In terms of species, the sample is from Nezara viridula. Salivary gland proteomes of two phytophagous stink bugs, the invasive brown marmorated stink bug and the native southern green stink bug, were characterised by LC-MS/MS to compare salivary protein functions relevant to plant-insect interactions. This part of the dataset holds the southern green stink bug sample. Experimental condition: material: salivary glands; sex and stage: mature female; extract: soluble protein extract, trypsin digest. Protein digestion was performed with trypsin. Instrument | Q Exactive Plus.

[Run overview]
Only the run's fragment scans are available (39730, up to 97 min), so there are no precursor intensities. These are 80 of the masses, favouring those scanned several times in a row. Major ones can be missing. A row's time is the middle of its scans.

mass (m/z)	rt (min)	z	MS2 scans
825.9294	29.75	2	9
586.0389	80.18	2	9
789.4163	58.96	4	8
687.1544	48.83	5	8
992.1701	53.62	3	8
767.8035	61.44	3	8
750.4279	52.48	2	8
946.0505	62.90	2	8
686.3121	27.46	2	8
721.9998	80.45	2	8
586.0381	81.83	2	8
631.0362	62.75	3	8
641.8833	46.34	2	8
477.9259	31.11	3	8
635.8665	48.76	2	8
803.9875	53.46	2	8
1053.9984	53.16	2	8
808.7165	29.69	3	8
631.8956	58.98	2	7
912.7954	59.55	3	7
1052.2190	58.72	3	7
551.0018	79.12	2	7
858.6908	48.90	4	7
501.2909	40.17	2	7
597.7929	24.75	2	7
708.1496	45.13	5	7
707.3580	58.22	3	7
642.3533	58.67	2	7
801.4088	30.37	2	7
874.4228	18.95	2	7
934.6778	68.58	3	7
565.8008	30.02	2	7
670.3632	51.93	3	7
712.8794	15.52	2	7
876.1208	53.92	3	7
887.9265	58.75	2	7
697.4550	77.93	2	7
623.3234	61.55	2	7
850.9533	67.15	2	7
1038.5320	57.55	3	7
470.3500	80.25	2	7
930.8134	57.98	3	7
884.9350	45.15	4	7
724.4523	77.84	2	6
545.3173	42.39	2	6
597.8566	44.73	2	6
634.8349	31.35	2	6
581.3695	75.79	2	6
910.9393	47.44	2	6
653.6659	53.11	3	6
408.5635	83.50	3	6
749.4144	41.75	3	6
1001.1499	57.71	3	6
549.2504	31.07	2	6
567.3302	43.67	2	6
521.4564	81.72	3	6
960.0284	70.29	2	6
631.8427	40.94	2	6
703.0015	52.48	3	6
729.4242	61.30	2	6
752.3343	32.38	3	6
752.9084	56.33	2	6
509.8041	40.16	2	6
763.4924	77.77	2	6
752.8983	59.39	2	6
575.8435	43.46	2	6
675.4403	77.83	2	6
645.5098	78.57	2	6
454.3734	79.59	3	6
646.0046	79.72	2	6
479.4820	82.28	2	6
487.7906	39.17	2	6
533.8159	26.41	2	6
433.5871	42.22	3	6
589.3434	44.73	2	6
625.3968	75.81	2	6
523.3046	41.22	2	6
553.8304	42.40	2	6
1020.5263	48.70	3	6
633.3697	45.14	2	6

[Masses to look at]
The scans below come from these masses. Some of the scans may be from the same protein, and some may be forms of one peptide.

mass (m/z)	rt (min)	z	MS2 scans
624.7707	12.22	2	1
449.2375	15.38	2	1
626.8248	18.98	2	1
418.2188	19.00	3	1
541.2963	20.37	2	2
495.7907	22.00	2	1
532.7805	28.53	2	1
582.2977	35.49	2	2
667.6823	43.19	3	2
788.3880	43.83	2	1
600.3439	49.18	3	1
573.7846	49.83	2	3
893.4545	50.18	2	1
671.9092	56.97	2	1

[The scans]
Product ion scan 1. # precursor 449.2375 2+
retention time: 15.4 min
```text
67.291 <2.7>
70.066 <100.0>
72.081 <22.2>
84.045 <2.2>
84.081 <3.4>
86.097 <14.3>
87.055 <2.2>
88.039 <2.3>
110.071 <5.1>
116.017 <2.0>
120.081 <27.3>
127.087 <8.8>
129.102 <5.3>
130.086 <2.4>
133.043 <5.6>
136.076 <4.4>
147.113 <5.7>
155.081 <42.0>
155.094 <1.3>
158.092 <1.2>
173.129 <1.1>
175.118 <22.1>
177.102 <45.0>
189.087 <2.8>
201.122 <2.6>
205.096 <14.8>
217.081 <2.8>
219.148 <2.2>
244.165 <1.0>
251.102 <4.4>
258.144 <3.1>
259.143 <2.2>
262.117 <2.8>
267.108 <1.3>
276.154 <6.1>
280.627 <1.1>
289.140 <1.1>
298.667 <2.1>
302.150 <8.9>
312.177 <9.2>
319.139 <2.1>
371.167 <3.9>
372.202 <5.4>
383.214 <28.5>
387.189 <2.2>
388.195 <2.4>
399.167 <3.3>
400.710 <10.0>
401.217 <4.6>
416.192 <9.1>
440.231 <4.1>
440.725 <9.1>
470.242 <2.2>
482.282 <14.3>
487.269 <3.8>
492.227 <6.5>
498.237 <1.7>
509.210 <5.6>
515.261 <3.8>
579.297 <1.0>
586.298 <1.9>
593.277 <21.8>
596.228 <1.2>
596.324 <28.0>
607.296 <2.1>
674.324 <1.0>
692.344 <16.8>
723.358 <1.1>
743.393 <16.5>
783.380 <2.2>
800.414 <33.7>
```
Interpretation: PGFNVAHR
Match probability: 0.99
From: 60S ribosomal protein L11 (NEZAVI_LOCUS8641, A0A9P0HC38)
Fragment annotation: 175.118 y1; 312.177 y2; 383.214 y3; 482.282 y4; 596.324 y5; 298.667 y5^2+; 743.393 y6; 372.202 y6^2+; 800.414 y7; 400.710 y7^2+; 155.081 b2; 302.150 b3; 416.192 b4; 515.261 b5; 586.298 b6; 723.358 b7; 158.092 y1-NH3; 579.297 y5-NH3; 783.380 y7-NH3; 399.167 b4-NH3; 498.237 b5-NH3; 127.087 a2; 388.195 a4; 440.231 prec-H2O^2+; 440.725 prec-NH3^2+; 177.102 int. GF-CO; 205.096 int. GF; 262.117 int. FN; 319.139 int. GFN; 70.066 imm P; 72.081 imm V; 87.055 imm N; 110.071 imm H; 120.081 imm F

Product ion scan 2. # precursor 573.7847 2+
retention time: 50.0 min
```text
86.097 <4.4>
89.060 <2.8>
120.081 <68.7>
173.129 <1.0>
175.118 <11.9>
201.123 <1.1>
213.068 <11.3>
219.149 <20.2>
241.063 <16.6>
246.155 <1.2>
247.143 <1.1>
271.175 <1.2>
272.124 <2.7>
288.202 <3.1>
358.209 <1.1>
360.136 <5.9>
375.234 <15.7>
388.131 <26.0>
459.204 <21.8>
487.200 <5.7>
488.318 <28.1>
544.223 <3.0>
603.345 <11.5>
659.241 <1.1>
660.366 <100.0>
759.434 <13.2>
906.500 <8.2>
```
Interpretation: C(pyrocam)PFVGDISIR
Match probability: 0.75
From: Small ribosomal subunit protein uS17 (NEZAVI_LOCUS770, A0A9P0E3H3), if the peptide is right
Fragment annotation: 175.118 y1; 288.202 y2; 375.234 y3; 488.318 y4; 603.345 y5; 660.366 y6; 759.434 y7; 906.500 y8; 241.063 b2; 388.131 b3; 487.200 b4; 544.223 b5; 659.241 b6; 271.175 y2-NH3; 358.209 y3-NH3; 213.068 a2; 360.136 a3; 459.204 a4; 173.129 int. IS-CO; 201.123 int. IS; 219.149 int. FV-CO; 247.143 int. FV; 272.124 int. VGD; 86.097 imm L/I; 120.081 imm F

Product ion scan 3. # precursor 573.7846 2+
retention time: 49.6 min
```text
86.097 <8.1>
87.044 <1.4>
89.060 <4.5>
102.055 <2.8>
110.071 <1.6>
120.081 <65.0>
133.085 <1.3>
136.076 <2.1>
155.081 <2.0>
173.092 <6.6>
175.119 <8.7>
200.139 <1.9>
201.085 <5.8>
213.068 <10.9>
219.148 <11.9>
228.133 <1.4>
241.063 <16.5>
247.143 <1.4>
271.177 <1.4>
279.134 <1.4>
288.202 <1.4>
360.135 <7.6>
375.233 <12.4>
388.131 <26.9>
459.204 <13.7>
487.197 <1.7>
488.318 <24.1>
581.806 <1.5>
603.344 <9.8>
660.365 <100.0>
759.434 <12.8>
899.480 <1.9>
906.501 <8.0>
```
Interpretation: C(pyrocam)PFVGDISIR
Match probability: 0.75
From: Small ribosomal subunit protein uS17 (NEZAVI_LOCUS770, A0A9P0E3H3), if the peptide is right
Fragment annotation: 175.119 y1; 288.202 y2; 375.233 y3; 488.318 y4; 603.344 y5; 660.365 y6; 759.434 y7; 906.501 y8; 241.063 b2; 388.131 b3; 487.197 b4; 271.177 y2-NH3; 213.068 a2; 360.135 a3; 459.204 a4; 219.148 int. FV-CO; 247.143 int. FV; 86.097 imm L/I; 120.081 imm F

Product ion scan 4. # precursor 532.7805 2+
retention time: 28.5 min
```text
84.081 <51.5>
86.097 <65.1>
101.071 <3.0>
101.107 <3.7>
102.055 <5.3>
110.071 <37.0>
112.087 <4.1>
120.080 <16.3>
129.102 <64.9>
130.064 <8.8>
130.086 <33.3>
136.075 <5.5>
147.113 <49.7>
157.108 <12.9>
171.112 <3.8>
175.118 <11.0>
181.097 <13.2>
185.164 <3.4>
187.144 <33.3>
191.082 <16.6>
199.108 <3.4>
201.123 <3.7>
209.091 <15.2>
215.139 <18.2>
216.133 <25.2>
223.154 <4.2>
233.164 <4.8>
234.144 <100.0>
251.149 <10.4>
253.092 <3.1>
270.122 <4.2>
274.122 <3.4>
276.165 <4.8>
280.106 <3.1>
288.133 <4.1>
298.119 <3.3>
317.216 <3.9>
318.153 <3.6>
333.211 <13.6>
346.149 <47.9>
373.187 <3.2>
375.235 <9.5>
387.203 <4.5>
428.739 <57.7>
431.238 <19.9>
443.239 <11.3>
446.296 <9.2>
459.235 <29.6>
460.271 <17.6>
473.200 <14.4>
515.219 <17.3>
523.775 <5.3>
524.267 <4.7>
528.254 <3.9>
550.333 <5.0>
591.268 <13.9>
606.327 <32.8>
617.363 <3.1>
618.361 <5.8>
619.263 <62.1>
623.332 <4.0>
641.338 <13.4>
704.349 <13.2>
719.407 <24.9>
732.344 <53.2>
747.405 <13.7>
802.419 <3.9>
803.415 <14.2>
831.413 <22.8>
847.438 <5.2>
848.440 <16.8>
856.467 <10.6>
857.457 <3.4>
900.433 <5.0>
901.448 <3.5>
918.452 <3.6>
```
Interpretation: (pyro)-QPHLC(cam)LVSK
Match probability: 0.99
From: Small ribosomal subunit protein uS17 (NEZAVI_LOCUS770, A0A9P0E3H3)
Fragment annotation: 147.113 y1; 234.144 y2; 333.211 y3; 446.296 y4; 606.327 y5; 719.407 y6; 856.467 y7; 428.739 y7^2+; 209.091 b2; 346.149 b3; 459.235 b4; 619.263 b5; 732.344 b6; 831.413 b7; 918.452 b8; 129.102 y1-H2O; 130.086 y1-NH3; 216.133 y2-H2O; 215.139 y4-NH3^2+; 191.082 b2-H2O; 900.433 b8-H2O; 181.097 a2; 318.153 a3; 431.238 a4; 591.268 a5; 704.349 a6; 523.775 prec-H2O^2+; 524.267 prec-NH3^2+; 223.154 int. HL-CO; 251.149 int. HL; 274.122 int. LC(cam); 373.187 int. C(cam)LV; 387.203 int. LC(cam)L; 84.081 imm K-NH3; 86.097 imm L/I; 101.071 imm Q; 101.107 imm K; 110.071 imm H

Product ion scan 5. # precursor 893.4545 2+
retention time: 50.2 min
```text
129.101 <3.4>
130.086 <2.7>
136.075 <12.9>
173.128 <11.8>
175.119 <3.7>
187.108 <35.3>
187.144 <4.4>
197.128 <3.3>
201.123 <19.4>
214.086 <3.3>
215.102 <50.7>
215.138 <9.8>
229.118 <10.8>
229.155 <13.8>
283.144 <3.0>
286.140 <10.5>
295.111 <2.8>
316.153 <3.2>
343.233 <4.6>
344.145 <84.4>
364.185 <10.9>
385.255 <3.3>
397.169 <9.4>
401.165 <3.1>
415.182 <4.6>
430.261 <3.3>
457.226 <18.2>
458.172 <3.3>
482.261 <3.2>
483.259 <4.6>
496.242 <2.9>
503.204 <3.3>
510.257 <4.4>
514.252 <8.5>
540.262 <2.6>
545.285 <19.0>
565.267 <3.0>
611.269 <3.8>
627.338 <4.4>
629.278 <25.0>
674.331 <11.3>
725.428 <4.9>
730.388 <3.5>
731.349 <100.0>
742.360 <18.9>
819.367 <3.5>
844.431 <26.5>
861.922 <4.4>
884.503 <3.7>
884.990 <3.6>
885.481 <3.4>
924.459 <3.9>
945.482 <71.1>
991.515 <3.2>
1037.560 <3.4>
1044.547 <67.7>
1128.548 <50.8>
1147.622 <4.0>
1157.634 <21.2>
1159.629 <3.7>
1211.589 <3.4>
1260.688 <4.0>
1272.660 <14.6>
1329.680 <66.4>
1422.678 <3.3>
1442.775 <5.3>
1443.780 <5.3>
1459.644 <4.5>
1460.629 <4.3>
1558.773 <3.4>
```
Interpretation: DVEIGDIVTIGEC(cam)RPL
Match probability: 0.99
From: Small ribosomal subunit protein uS17 (NEZAVI_LOCUS770, A0A9P0E3H3)
Fragment annotation: 229.155 y2; 385.255 y3; 545.285 y4; 674.331 y5; 731.349 y6; 844.431 y7; 945.482 y8; 1044.547 y9; 1157.634 y10; 1272.660 y11; 1329.680 y12; 1442.775 y13; 215.102 b2; 344.145 b3; 457.226 b4; 514.252 b5; 629.278 b6; 742.360 b7; 496.242 b5-H2O; 611.269 b6-H2O; 924.459 b9-H2O; 187.108 a2; 316.153 a3; 173.128 int. VT-CO; 187.144 int. TI-CO; 197.128 int. TI-H2O; 201.123 int. VT; 215.138 int. TI; 229.118 int. VE; 286.140 int. IGD; 415.182 int. EIGD; 503.204 int. GEC(cam)R; 1443.780 y13 13C

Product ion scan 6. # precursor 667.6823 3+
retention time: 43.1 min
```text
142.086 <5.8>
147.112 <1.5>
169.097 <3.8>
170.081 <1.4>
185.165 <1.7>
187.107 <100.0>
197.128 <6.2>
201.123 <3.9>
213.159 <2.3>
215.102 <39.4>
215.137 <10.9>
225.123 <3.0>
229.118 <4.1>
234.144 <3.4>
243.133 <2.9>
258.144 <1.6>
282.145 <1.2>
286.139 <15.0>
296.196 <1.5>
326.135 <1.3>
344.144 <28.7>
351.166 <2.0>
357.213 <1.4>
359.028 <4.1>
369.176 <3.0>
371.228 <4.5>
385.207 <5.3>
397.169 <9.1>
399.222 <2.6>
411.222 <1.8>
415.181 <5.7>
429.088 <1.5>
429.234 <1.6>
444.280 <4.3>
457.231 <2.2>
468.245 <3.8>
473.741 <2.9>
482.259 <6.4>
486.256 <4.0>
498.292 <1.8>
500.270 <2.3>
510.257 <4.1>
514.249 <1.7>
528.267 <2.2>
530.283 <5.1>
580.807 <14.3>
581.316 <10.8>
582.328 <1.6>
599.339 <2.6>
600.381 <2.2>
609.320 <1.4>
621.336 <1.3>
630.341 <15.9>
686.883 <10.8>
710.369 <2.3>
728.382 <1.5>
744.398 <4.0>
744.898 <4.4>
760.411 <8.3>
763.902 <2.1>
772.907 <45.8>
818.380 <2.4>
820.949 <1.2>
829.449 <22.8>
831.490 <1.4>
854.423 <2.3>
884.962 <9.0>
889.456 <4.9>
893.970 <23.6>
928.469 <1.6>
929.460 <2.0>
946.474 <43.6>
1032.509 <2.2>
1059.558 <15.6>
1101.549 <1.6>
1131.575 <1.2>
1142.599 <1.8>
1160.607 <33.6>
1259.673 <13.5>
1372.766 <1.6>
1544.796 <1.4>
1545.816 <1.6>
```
Relative to scan 5, this peptide measures about 215.13 Da heavier. Shared peaks include that scan's b2, b3, b4 and b5. Moved by the same mass: scan 5's y2 to 444.280 (y4 here), y3 to 600.381 (y5 here), y4 to 760.411 (y6 here), y5 to 889.456 (y7 here), y6 to 946.474 (y8 here).
Interpretation: DVEIGDIVTIGEC(cam)RPLSK
Match probability: 0.99
From: Small ribosomal subunit protein uS17 (NEZAVI_LOCUS770, A0A9P0E3H3)
Fragment annotation: 147.112 y1; 234.144 y2; 444.280 y4; 600.381 y5; 760.411 y6; 889.456 y7; 946.474 y8; 473.741 y8^2+; 1059.558 y9; 530.283 y9^2+; 1160.607 y10; 580.807 y10^2+; 1259.673 y11; 630.341 y11^2+; 1372.766 y12; 686.883 y12^2+; 744.398 y13^2+; 1544.796 y14; 772.907 y14^2+; 829.449 y15^2+; 893.970 y16^2+; 215.102 b2; 344.144 b3; 457.231 b4; 514.249 b5; 928.469 y8-H2O; 1142.599 y10-H2O; 621.336 y11-H2O^2+; 763.902 y14-H2O^2+; 884.962 y16-H2O^2+; 326.135 b3-H2O; 187.107 a2; 429.234 a4; 486.256 a5; 185.165 int. IV-CO; 197.128 int. TI-H2O; 201.123 int. VT; 213.159 int. IV; 215.137 int. TI; 225.123 int. EI-H2O; 229.118 int. VE; 243.133 int. EI; 286.139 int. IGD; 371.228 int. VTIG; 385.207 int. GDIV; 399.222 int. VEIG; 415.181 int. EIGD; 744.898 y13^2+ 13C

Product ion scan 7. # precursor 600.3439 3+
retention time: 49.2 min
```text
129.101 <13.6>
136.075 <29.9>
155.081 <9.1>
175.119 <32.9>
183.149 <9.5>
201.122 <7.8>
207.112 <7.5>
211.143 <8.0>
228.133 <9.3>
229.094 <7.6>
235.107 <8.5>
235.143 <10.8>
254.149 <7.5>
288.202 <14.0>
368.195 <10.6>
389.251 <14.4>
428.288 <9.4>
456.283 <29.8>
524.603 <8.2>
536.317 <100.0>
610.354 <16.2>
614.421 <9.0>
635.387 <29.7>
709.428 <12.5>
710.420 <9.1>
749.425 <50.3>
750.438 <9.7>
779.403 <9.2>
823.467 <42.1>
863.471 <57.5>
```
Interpretation: KVDLPGVNLNNVFTLR
Match probability: 0.99
From: Rieske domain-containing protein (NEZAVI_LOCUS10919, A0A9P0MRI2)
Fragment annotation: 175.119 y1; 288.202 y2; 389.251 y3; 536.317 y4; 635.387 y5; 749.425 y6; 863.471 y7; 456.283 b4; 610.354 b6; 709.428 b7; 823.467 b8; 211.143 b2-NH3; 428.288 a4; 155.081 int. PG; 228.133 int. NL; 229.094 int. NN; 254.149 int. PGV

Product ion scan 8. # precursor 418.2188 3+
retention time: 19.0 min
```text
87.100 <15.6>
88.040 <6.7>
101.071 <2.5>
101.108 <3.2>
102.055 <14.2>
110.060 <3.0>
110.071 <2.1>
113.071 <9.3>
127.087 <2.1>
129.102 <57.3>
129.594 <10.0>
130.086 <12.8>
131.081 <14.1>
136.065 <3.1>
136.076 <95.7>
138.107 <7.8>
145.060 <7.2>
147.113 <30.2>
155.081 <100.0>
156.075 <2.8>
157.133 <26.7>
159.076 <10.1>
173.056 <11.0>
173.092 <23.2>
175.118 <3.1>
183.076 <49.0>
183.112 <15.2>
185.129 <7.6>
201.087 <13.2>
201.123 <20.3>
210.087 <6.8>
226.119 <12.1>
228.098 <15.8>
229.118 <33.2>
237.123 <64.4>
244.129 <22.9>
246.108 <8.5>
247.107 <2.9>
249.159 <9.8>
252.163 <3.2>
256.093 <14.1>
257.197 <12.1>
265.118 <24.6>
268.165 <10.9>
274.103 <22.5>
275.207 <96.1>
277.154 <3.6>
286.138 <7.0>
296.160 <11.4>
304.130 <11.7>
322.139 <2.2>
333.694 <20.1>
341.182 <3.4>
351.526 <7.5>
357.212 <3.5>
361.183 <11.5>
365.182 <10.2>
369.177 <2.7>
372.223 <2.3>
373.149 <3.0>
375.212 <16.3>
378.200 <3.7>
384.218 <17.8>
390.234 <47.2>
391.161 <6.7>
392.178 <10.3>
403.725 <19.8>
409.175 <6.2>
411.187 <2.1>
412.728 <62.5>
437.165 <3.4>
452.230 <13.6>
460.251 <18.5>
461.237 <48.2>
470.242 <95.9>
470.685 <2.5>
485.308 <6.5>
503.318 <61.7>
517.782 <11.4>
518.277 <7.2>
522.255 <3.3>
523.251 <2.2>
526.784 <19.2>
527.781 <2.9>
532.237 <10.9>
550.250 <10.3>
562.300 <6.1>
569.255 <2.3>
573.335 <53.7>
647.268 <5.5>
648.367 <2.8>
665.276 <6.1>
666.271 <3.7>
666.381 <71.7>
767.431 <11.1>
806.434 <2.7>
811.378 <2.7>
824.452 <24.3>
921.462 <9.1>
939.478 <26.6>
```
Interpretation: EALDGTYIDKK
Match probability: 0.99
From: Small ribosomal subunit protein uS17 (NEZAVI_LOCUS770, A0A9P0E3H3)
Fragment annotation: 147.113 y1; 275.207 y2; 138.107 y2^2+; 390.234 y3; 503.318 y4; 252.163 y4^2+; 666.381 y5; 333.694 y5^2+; 767.431 y6; 384.218 y6^2+; 824.452 y7; 412.728 y7^2+; 939.478 y8; 470.242 y8^2+; 526.784 y9^2+; 351.526 y9^3+; 562.300 y10^2+; 201.087 b2; 129.102 y1-H2O; 130.086 y1-NH3; 257.197 y2-H2O; 129.594 y2-NH3^2+; 372.223 y3-H2O; 485.308 y4-H2O; 648.367 y5-H2O; 375.212 y6-H2O^2+; 806.434 y7-H2O; 403.725 y7-H2O^2+; 921.462 y8-H2O; 461.237 y8-H2O^2+; 517.782 y9-H2O^2+; 183.076 b2-H2O; 296.160 b3-H2O; 411.187 b4-H2O; 569.255 b6-H2O; 102.055 a1; 173.092 a2; 131.081 int. GT-CO; 145.060 int. DG-CO; 157.133 int. AL-CO; 159.076 int. GT; 173.056 int. DG; 185.129 int. AL; 201.123 int. LD-CO; 229.118 int. LD; 237.123 int. TY-CO; 244.129 int. DK; 247.107 int. TY-H2O; 249.159 int. YI-CO; 256.093 int. DGT-H2O; 265.118 int. TY; 274.103 int. DGT; 277.154 int. YI; 286.138 int. LDG; 304.130 int. GTY-H2O; 322.139 int. GTY; 357.212 int. IDK; 378.200 int. TYI; 392.178 int. YID; 437.165 int. DGTY; 88.040 imm D; 101.108 imm K; 136.076 imm Y

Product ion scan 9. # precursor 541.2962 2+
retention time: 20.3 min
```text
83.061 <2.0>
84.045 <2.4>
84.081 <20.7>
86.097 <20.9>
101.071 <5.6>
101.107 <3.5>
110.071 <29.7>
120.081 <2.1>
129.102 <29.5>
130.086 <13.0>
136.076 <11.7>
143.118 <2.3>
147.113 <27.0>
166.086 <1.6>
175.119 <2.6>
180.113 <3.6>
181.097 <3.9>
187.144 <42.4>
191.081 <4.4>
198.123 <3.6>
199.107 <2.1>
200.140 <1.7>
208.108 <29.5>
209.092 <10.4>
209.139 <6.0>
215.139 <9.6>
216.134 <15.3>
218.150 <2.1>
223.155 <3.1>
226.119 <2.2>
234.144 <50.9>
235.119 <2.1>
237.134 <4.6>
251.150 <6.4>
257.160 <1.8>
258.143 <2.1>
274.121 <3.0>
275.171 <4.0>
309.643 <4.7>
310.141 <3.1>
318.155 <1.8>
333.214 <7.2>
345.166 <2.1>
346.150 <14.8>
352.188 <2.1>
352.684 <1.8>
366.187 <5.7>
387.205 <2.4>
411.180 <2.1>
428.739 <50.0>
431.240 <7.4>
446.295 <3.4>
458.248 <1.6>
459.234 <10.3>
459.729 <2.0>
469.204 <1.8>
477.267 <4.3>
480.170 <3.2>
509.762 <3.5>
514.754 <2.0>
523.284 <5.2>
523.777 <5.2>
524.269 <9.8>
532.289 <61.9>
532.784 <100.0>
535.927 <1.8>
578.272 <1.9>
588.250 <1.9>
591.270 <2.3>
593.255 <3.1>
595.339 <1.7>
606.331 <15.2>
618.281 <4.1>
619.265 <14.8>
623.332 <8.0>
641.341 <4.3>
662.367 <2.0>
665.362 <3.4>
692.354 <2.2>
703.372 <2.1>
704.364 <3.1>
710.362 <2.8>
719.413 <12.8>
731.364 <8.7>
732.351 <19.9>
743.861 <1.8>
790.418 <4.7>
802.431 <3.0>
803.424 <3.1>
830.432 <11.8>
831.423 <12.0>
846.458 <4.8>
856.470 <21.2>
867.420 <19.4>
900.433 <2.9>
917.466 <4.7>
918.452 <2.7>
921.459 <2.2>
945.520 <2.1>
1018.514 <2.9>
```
Relative to scan 4, the neutral mass is about 17.03 Da heavier. The peaks in common include that scan's y1, y2, y3, y4, y5, y6, y7 and y7^2+. Shifted by that mass: scan 4's b2 to 226.119.
Interpretation: QPHLC(cam)LVSK
Match probability: 0.99
From: Small ribosomal subunit protein uS17 (NEZAVI_LOCUS770, A0A9P0E3H3)
Fragment annotation: 147.113 y1; 234.144 y2; 333.214 y3; 446.295 y4; 606.331 y5; 719.413 y6; 856.470 y7; 428.739 y7^2+; 477.267 y8^2+; 226.119 b2; 129.102 y1-H2O; 130.086 y1-NH3; 216.134 y2-H2O; 215.139 y4-NH3^2+; 208.108 b2-H2O; 209.092 b2-NH3; 345.166 b3-H2O; 346.150 b3-NH3; 458.248 b4-H2O; 459.234 b4-NH3; 618.281 b5-H2O; 619.265 b5-NH3; 309.643 b5-H2O^2+; 310.141 b5-NH3^2+; 731.364 b6-H2O; 732.351 b6-NH3; 366.187 b6-H2O^2+; 830.432 b7-H2O; 831.423 b7-NH3; 917.466 b8-H2O; 918.452 b8-NH3; 459.729 b8-NH3^2+; 101.071 a1; 198.123 a2; 532.289 prec-H2O^2+; 532.784 prec-NH3^2+; 223.155 int. HL-CO; 235.119 int. PH; 251.150 int. HL; 274.121 int. LC(cam); 387.205 int. LC(cam)L; 411.180 int. HLC(cam); 84.045 imm Q-NH3; 84.081 imm K-NH3; 86.097 imm L/I; 101.107 imm K; 110.071 imm H

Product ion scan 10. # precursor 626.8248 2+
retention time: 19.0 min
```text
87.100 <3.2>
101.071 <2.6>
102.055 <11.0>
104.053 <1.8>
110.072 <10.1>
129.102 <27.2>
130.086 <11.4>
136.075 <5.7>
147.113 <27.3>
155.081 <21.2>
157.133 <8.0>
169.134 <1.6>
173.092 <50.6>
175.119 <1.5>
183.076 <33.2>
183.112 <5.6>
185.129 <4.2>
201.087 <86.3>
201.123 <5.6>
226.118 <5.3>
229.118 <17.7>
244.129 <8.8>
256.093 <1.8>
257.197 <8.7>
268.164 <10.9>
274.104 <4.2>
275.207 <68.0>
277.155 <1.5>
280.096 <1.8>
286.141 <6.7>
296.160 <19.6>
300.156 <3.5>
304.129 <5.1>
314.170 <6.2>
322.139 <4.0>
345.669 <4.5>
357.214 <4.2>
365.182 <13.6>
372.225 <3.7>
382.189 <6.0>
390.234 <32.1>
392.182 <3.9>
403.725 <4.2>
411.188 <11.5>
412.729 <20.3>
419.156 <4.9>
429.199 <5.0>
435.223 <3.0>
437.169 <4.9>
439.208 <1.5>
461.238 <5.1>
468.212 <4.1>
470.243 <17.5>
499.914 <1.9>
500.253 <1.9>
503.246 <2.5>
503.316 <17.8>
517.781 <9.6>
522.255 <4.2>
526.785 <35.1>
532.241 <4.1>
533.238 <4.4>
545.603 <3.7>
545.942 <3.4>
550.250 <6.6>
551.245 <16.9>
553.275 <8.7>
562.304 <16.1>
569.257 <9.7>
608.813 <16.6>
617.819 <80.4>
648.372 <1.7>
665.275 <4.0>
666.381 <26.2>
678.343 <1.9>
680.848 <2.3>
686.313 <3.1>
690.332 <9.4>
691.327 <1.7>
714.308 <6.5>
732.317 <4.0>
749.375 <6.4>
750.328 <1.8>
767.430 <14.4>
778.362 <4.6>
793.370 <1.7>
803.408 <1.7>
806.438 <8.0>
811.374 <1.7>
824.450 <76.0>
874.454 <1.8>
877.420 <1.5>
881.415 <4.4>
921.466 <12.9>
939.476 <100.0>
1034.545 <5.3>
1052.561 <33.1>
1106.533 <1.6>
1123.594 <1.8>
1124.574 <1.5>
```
Same neutral mass as scan 8, in a different charge state and at about the same time. Shared peaks include scan 8's y5, y6, y7, y7^2+, y8, y8^2+, y9^2+ and y10^2+.
Interpretation: EALDGTYIDKK
Match probability: 0.99
From: Small ribosomal subunit protein uS17 (NEZAVI_LOCUS770, A0A9P0E3H3)
Fragment annotation: 147.113 y1; 275.207 y2; 390.234 y3; 503.316 y4; 666.381 y5; 767.430 y6; 824.450 y7; 412.729 y7^2+; 939.476 y8; 470.243 y8^2+; 1052.561 y9; 526.785 y9^2+; 1123.594 y10; 562.304 y10^2+; 201.087 b2; 314.170 b3; 429.199 b4; 750.328 b7; 1106.533 b10; 129.102 y1-H2O; 130.086 y1-NH3; 257.197 y2-H2O; 372.225 y3-H2O; 648.372 y5-H2O; 806.438 y7-H2O; 403.725 y7-H2O^2+; 921.466 y8-H2O; 461.238 y8-H2O^2+; 1034.545 y9-H2O; 517.781 y9-H2O^2+; 183.076 b2-H2O; 296.160 b3-H2O; 411.188 b4-H2O; 468.212 b5-H2O; 569.257 b6-H2O; 732.317 b7-H2O; 102.055 a1; 173.092 a2; 617.819 prec-H2O^2+; 157.133 int. AL-CO; 185.129 int. AL; 201.123 int. LD-CO; 229.118 int. LD; 244.129 int. DK; 256.093 int. DGT-H2O; 274.104 int. DGT; 277.155 int. YI; 286.141 int. LDG; 300.156 int. ALD; 304.129 int. GTY-H2O; 322.139 int. GTY; 357.214 int. IDK; 392.182 int. YID; 435.223 int. GTYI; 437.169 int. DGTY; 136.075 imm Y

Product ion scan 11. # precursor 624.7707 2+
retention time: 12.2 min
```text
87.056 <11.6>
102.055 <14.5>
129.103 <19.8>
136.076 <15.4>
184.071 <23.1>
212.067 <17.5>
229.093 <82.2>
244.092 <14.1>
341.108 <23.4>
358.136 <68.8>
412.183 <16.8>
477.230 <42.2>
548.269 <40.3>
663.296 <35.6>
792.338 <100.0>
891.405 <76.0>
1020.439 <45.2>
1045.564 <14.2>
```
Interpretation: NNEVEDASNEK
Match probability: 0.99
From: tRNA (adenine(58)-N(1))-methyltransferase non-catalytic subunit TRM6 (NEZAVI_LOCUS82, A0A9P0DV55)
Fragment annotation: 477.230 y4; 548.269 y5; 663.296 y6; 792.338 y7; 891.405 y8; 1020.439 y9; 229.093 b2; 358.136 b3; 129.103 y1-H2O; 212.067 b2-NH3; 341.108 b3-NH3; 87.056 a1; 244.092 int. NE; 102.055 imm E

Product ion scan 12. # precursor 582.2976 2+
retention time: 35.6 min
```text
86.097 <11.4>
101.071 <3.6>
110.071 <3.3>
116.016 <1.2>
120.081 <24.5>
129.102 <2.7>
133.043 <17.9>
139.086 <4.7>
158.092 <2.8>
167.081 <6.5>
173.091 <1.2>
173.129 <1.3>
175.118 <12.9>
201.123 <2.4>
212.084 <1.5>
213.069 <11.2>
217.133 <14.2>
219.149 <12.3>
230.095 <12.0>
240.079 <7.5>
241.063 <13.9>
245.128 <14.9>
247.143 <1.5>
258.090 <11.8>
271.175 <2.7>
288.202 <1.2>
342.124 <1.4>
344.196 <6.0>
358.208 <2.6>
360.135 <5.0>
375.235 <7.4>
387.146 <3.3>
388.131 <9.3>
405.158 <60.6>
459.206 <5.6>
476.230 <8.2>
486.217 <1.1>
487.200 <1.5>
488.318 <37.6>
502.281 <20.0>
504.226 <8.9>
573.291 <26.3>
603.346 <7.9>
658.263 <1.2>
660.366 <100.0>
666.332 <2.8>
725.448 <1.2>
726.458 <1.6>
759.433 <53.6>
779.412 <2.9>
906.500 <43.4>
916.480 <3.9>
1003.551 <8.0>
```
Interpretation: C(cam)PFVGDISIR
Match probability: 0.99
From: Small ribosomal subunit protein uS17 (NEZAVI_LOCUS770, A0A9P0E3H3)
Fragment annotation: 175.118 y1; 288.202 y2; 375.235 y3; 488.318 y4; 603.346 y5; 660.366 y6; 759.433 y7; 906.500 y8; 1003.551 y9; 502.281 y9^2+; 258.090 b2; 405.158 b3; 504.226 b4; 158.092 y1-NH3; 271.175 y2-NH3; 358.208 y3-NH3; 240.079 b2-H2O; 387.146 b3-H2O; 486.217 b4-H2O; 658.263 b6-H2O; 133.043 a1; 230.095 a2; 476.230 a4; 573.291 prec-H2O^2+; 173.129 int. IS-CO; 201.123 int. IS; 217.133 int. PF-CO; 219.149 int. FV-CO; 245.128 int. PF; 247.143 int. FV; 344.196 int. PFV; 86.097 imm L/I; 120.081 imm F

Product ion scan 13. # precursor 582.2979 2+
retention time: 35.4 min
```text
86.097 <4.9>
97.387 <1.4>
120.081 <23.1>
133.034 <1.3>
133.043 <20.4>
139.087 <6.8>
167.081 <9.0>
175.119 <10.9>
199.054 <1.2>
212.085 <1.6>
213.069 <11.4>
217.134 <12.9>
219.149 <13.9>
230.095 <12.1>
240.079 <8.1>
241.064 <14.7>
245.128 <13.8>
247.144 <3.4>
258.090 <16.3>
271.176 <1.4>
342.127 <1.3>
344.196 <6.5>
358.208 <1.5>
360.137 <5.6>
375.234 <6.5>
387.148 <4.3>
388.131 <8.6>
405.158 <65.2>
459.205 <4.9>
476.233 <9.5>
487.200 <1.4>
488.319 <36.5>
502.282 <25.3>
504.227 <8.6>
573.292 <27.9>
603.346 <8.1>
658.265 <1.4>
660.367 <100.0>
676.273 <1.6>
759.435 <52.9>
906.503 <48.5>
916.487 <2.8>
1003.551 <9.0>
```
The same precursor as scan 12 and at about the same time. Recurring here: scan 12's y3, y4, y5, y6, y7, y8, y9 and y9^2+.
Interpretation: C(cam)PFVGDISIR
Match probability: 0.99
From: Small ribosomal subunit protein uS17 (NEZAVI_LOCUS770, A0A9P0E3H3)
Fragment annotation: 175.119 y1; 375.234 y3; 488.319 y4; 603.346 y5; 660.367 y6; 759.435 y7; 906.503 y8; 1003.551 y9; 502.282 y9^2+; 258.090 b2; 405.158 b3; 504.227 b4; 676.273 b6; 271.176 y2-NH3; 358.208 y3-NH3; 240.079 b2-H2O; 387.148 b3-H2O; 658.265 b6-H2O; 133.043 a1; 230.095 a2; 476.233 a4; 573.292 prec-H2O^2+; 217.134 int. PF-CO; 219.149 int. FV-CO; 245.128 int. PF; 247.144 int. FV; 344.196 int. PFV; 86.097 imm L/I; 120.081 imm F

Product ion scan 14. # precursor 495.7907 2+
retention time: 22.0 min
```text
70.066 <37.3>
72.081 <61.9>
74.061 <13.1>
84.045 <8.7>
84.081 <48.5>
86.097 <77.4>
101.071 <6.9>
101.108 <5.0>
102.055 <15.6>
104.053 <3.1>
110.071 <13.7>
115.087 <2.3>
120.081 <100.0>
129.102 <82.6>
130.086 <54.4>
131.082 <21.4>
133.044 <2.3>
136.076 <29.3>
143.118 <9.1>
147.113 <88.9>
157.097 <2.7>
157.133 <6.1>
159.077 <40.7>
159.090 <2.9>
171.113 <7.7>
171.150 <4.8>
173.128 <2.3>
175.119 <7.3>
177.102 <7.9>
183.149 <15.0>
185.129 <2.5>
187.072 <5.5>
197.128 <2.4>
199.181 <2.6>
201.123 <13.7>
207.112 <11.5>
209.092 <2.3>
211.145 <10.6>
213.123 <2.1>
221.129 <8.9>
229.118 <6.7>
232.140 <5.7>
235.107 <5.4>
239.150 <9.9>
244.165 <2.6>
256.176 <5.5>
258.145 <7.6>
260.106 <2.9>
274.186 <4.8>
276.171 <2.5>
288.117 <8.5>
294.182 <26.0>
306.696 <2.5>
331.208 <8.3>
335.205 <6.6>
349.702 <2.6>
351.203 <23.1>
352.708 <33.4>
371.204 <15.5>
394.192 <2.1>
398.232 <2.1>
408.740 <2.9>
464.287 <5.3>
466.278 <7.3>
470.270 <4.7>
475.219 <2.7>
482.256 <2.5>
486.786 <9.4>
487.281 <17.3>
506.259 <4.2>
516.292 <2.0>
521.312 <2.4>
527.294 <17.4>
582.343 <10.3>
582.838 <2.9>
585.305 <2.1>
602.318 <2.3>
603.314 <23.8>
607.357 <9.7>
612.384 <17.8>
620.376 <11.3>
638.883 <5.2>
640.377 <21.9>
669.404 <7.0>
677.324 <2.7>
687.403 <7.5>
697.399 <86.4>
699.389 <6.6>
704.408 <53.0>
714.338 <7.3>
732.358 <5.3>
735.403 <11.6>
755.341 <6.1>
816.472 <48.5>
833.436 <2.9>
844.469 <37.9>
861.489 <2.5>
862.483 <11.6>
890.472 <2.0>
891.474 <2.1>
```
Interpretation: VRDVGLGFK
Match probability: 0.99
From: Small ribosomal subunit protein uS17 (NEZAVI_LOCUS770, A0A9P0E3H3)
Fragment annotation: 147.113 y1; 294.182 y2; 351.203 y3; 464.287 y4; 521.312 y5; 620.376 y6; 735.403 y7; 256.176 b2; 371.204 b3; 470.270 b4; 527.294 b5; 640.377 b6; 697.399 b7; 844.469 b8; 129.102 y1-H2O; 130.086 y1-NH3; 276.171 y2-H2O; 239.150 b2-NH3; 612.384 a6; 669.404 a7; 816.472 a8; 486.786 prec-H2O^2+; 487.281 prec-NH3^2+; 143.118 int. GL-CO; 157.097 int. VG; 171.113 int. GL; 72.081 imm V; 84.081 imm K-NH3; 86.097 imm L/I; 101.108 imm K; 120.081 imm F
Another precursor seems to contribute: SAVEPPFDK (2+, m/z 495.25): 159.077 b2; 258.145 b3; 506.259 y4; 603.314 y5; 732.358 y6

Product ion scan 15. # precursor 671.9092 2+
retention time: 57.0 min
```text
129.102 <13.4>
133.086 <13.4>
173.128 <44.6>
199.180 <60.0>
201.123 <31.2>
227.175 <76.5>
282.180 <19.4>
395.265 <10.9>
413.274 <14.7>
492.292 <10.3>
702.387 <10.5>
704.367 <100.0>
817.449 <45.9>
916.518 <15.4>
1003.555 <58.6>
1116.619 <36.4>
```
Interpretation: LLLSVLPDFVAR
Match probability: 0.99
From: adenylate cyclase (NEZAVI_LOCUS11546, A0A9P0HIT7)
Fragment annotation: 492.292 y4; 704.367 y6; 817.449 y7; 916.518 y8; 1003.555 y9; 1116.619 y10; 227.175 b2; 199.180 a2; 173.128 int. LS-CO; 201.123 int. LS; 413.274 int. LLSV

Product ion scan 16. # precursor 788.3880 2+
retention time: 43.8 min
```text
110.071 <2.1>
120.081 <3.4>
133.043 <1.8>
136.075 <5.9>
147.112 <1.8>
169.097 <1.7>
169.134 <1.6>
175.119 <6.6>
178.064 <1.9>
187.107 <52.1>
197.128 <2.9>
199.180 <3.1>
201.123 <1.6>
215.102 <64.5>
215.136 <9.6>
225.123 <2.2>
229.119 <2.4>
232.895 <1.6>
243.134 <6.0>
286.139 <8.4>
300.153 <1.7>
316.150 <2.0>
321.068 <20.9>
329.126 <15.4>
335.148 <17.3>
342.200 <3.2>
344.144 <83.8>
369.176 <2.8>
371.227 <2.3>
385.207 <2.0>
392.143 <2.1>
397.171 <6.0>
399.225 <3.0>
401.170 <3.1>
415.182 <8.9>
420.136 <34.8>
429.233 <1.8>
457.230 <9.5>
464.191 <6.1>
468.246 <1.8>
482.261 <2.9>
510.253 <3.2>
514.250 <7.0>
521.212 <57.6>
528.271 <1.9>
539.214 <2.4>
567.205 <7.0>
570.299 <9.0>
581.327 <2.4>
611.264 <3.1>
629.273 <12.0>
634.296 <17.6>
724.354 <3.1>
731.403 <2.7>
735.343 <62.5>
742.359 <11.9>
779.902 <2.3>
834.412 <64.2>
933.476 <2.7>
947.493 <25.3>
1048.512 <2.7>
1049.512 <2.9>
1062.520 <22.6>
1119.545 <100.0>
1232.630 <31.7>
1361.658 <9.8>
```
Compared with scan 5, this peptide measures about 210.13 Da lighter. The peaks in common include that scan's b2, b3, b4, b5, b6 and b7. Moved by the same mass: scan 5's y3 to 175.119 (y1 here), y4 to 335.148 (y2 here), y5 to 464.191 (y3 here), y6 to 521.212 (y4 here), y7 to 634.296 (y5 here).
Interpretation: DVEIGDIVTIGEC(cam)R
Match probability: 0.99
From: Small ribosomal subunit protein uS17 (NEZAVI_LOCUS770, A0A9P0E3H3)
Fragment annotation: 175.119 y1; 335.148 y2; 464.191 y3; 521.212 y4; 634.296 y5; 735.343 y6; 834.412 y7; 947.493 y8; 1062.520 y9; 1119.545 y10; 1232.630 y11; 1361.658 y12; 215.102 b2; 344.144 b3; 457.230 b4; 514.250 b5; 629.273 b6; 742.359 b7; 611.264 b6-H2O; 724.354 b7-H2O; 187.107 a2; 316.150 a3; 429.233 a4; 197.128 int. TI-H2O; 201.123 int. VT; 215.136 int. TI; 225.123 int. EI-H2O; 229.119 int. VE; 243.134 int. EI; 286.139 int. IGD; 300.153 int. EIG; 342.200 int. VEI; 371.227 int. VTIG; 385.207 int. GDIV; 399.225 int. VEIG; 415.182 int. EIGD; 133.043 imm C(cam)

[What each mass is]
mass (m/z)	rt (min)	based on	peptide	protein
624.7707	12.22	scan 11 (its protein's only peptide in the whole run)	NNEVEDASNEK	tRNA (adenine(58)-N(1))-methyltransferase non-catalytic subunit TRM6 (A0A9P0DV55) (rests on one peptide)
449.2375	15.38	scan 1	PGFNVAHR	60S ribosomal protein L11 (A0A9P0HC38)
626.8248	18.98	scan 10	EALDGTYIDKK	Small ribosomal subunit protein uS17 (A0A9P0E3H3)
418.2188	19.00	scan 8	EALDGTYIDKK	Small ribosomal subunit protein uS17 (A0A9P0E3H3)
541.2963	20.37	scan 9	QPHLC(cam)LVSK	Small ribosomal subunit protein uS17 (A0A9P0E3H3)
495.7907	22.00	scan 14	VRDVGLGFK	Small ribosomal subunit protein uS17 (A0A9P0E3H3)
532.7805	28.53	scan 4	(pyro)-QPHLC(cam)LVSK	Small ribosomal subunit protein uS17 (A0A9P0E3H3)
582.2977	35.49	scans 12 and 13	C(cam)PFVGDISIR	Small ribosomal subunit protein uS17 (A0A9P0E3H3)
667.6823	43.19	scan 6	DVEIGDIVTIGEC(cam)RPLSK	Small ribosomal subunit protein uS17 (A0A9P0E3H3)
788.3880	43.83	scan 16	DVEIGDIVTIGEC(cam)R	Small ribosomal subunit protein uS17 (A0A9P0E3H3)
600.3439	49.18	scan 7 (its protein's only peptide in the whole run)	KVDLPGVNLNNVFTLR	Rieske domain-containing protein (A0A9P0MRI2) (rests on one peptide)
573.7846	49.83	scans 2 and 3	C(pyrocam)PFVGDISIR (uncertain)	Small ribosomal subunit protein uS17 (A0A9P0E3H3), if the peptide is right
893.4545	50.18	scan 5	DVEIGDIVTIGEC(cam)RPL	Small ribosomal subunit protein uS17 (A0A9P0E3H3)
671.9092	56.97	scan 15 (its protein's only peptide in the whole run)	LLLSVLPDFVAR	adenylate cyclase (A0A9P0HIT7) (rests on one peptide)

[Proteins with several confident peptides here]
- Scans 4, 5, 6, 8, 9, 10, 12, 13, 14 and 16: 7 peptides of Small ribosomal subunit protein uS17 (NEZAVI_LOCUS770, A0A9P0E3H3). These scans cover residues 12-20, 31-39, 43-63 and 113-130 of its 152 residues. Scans 2 and 3 may belong here too.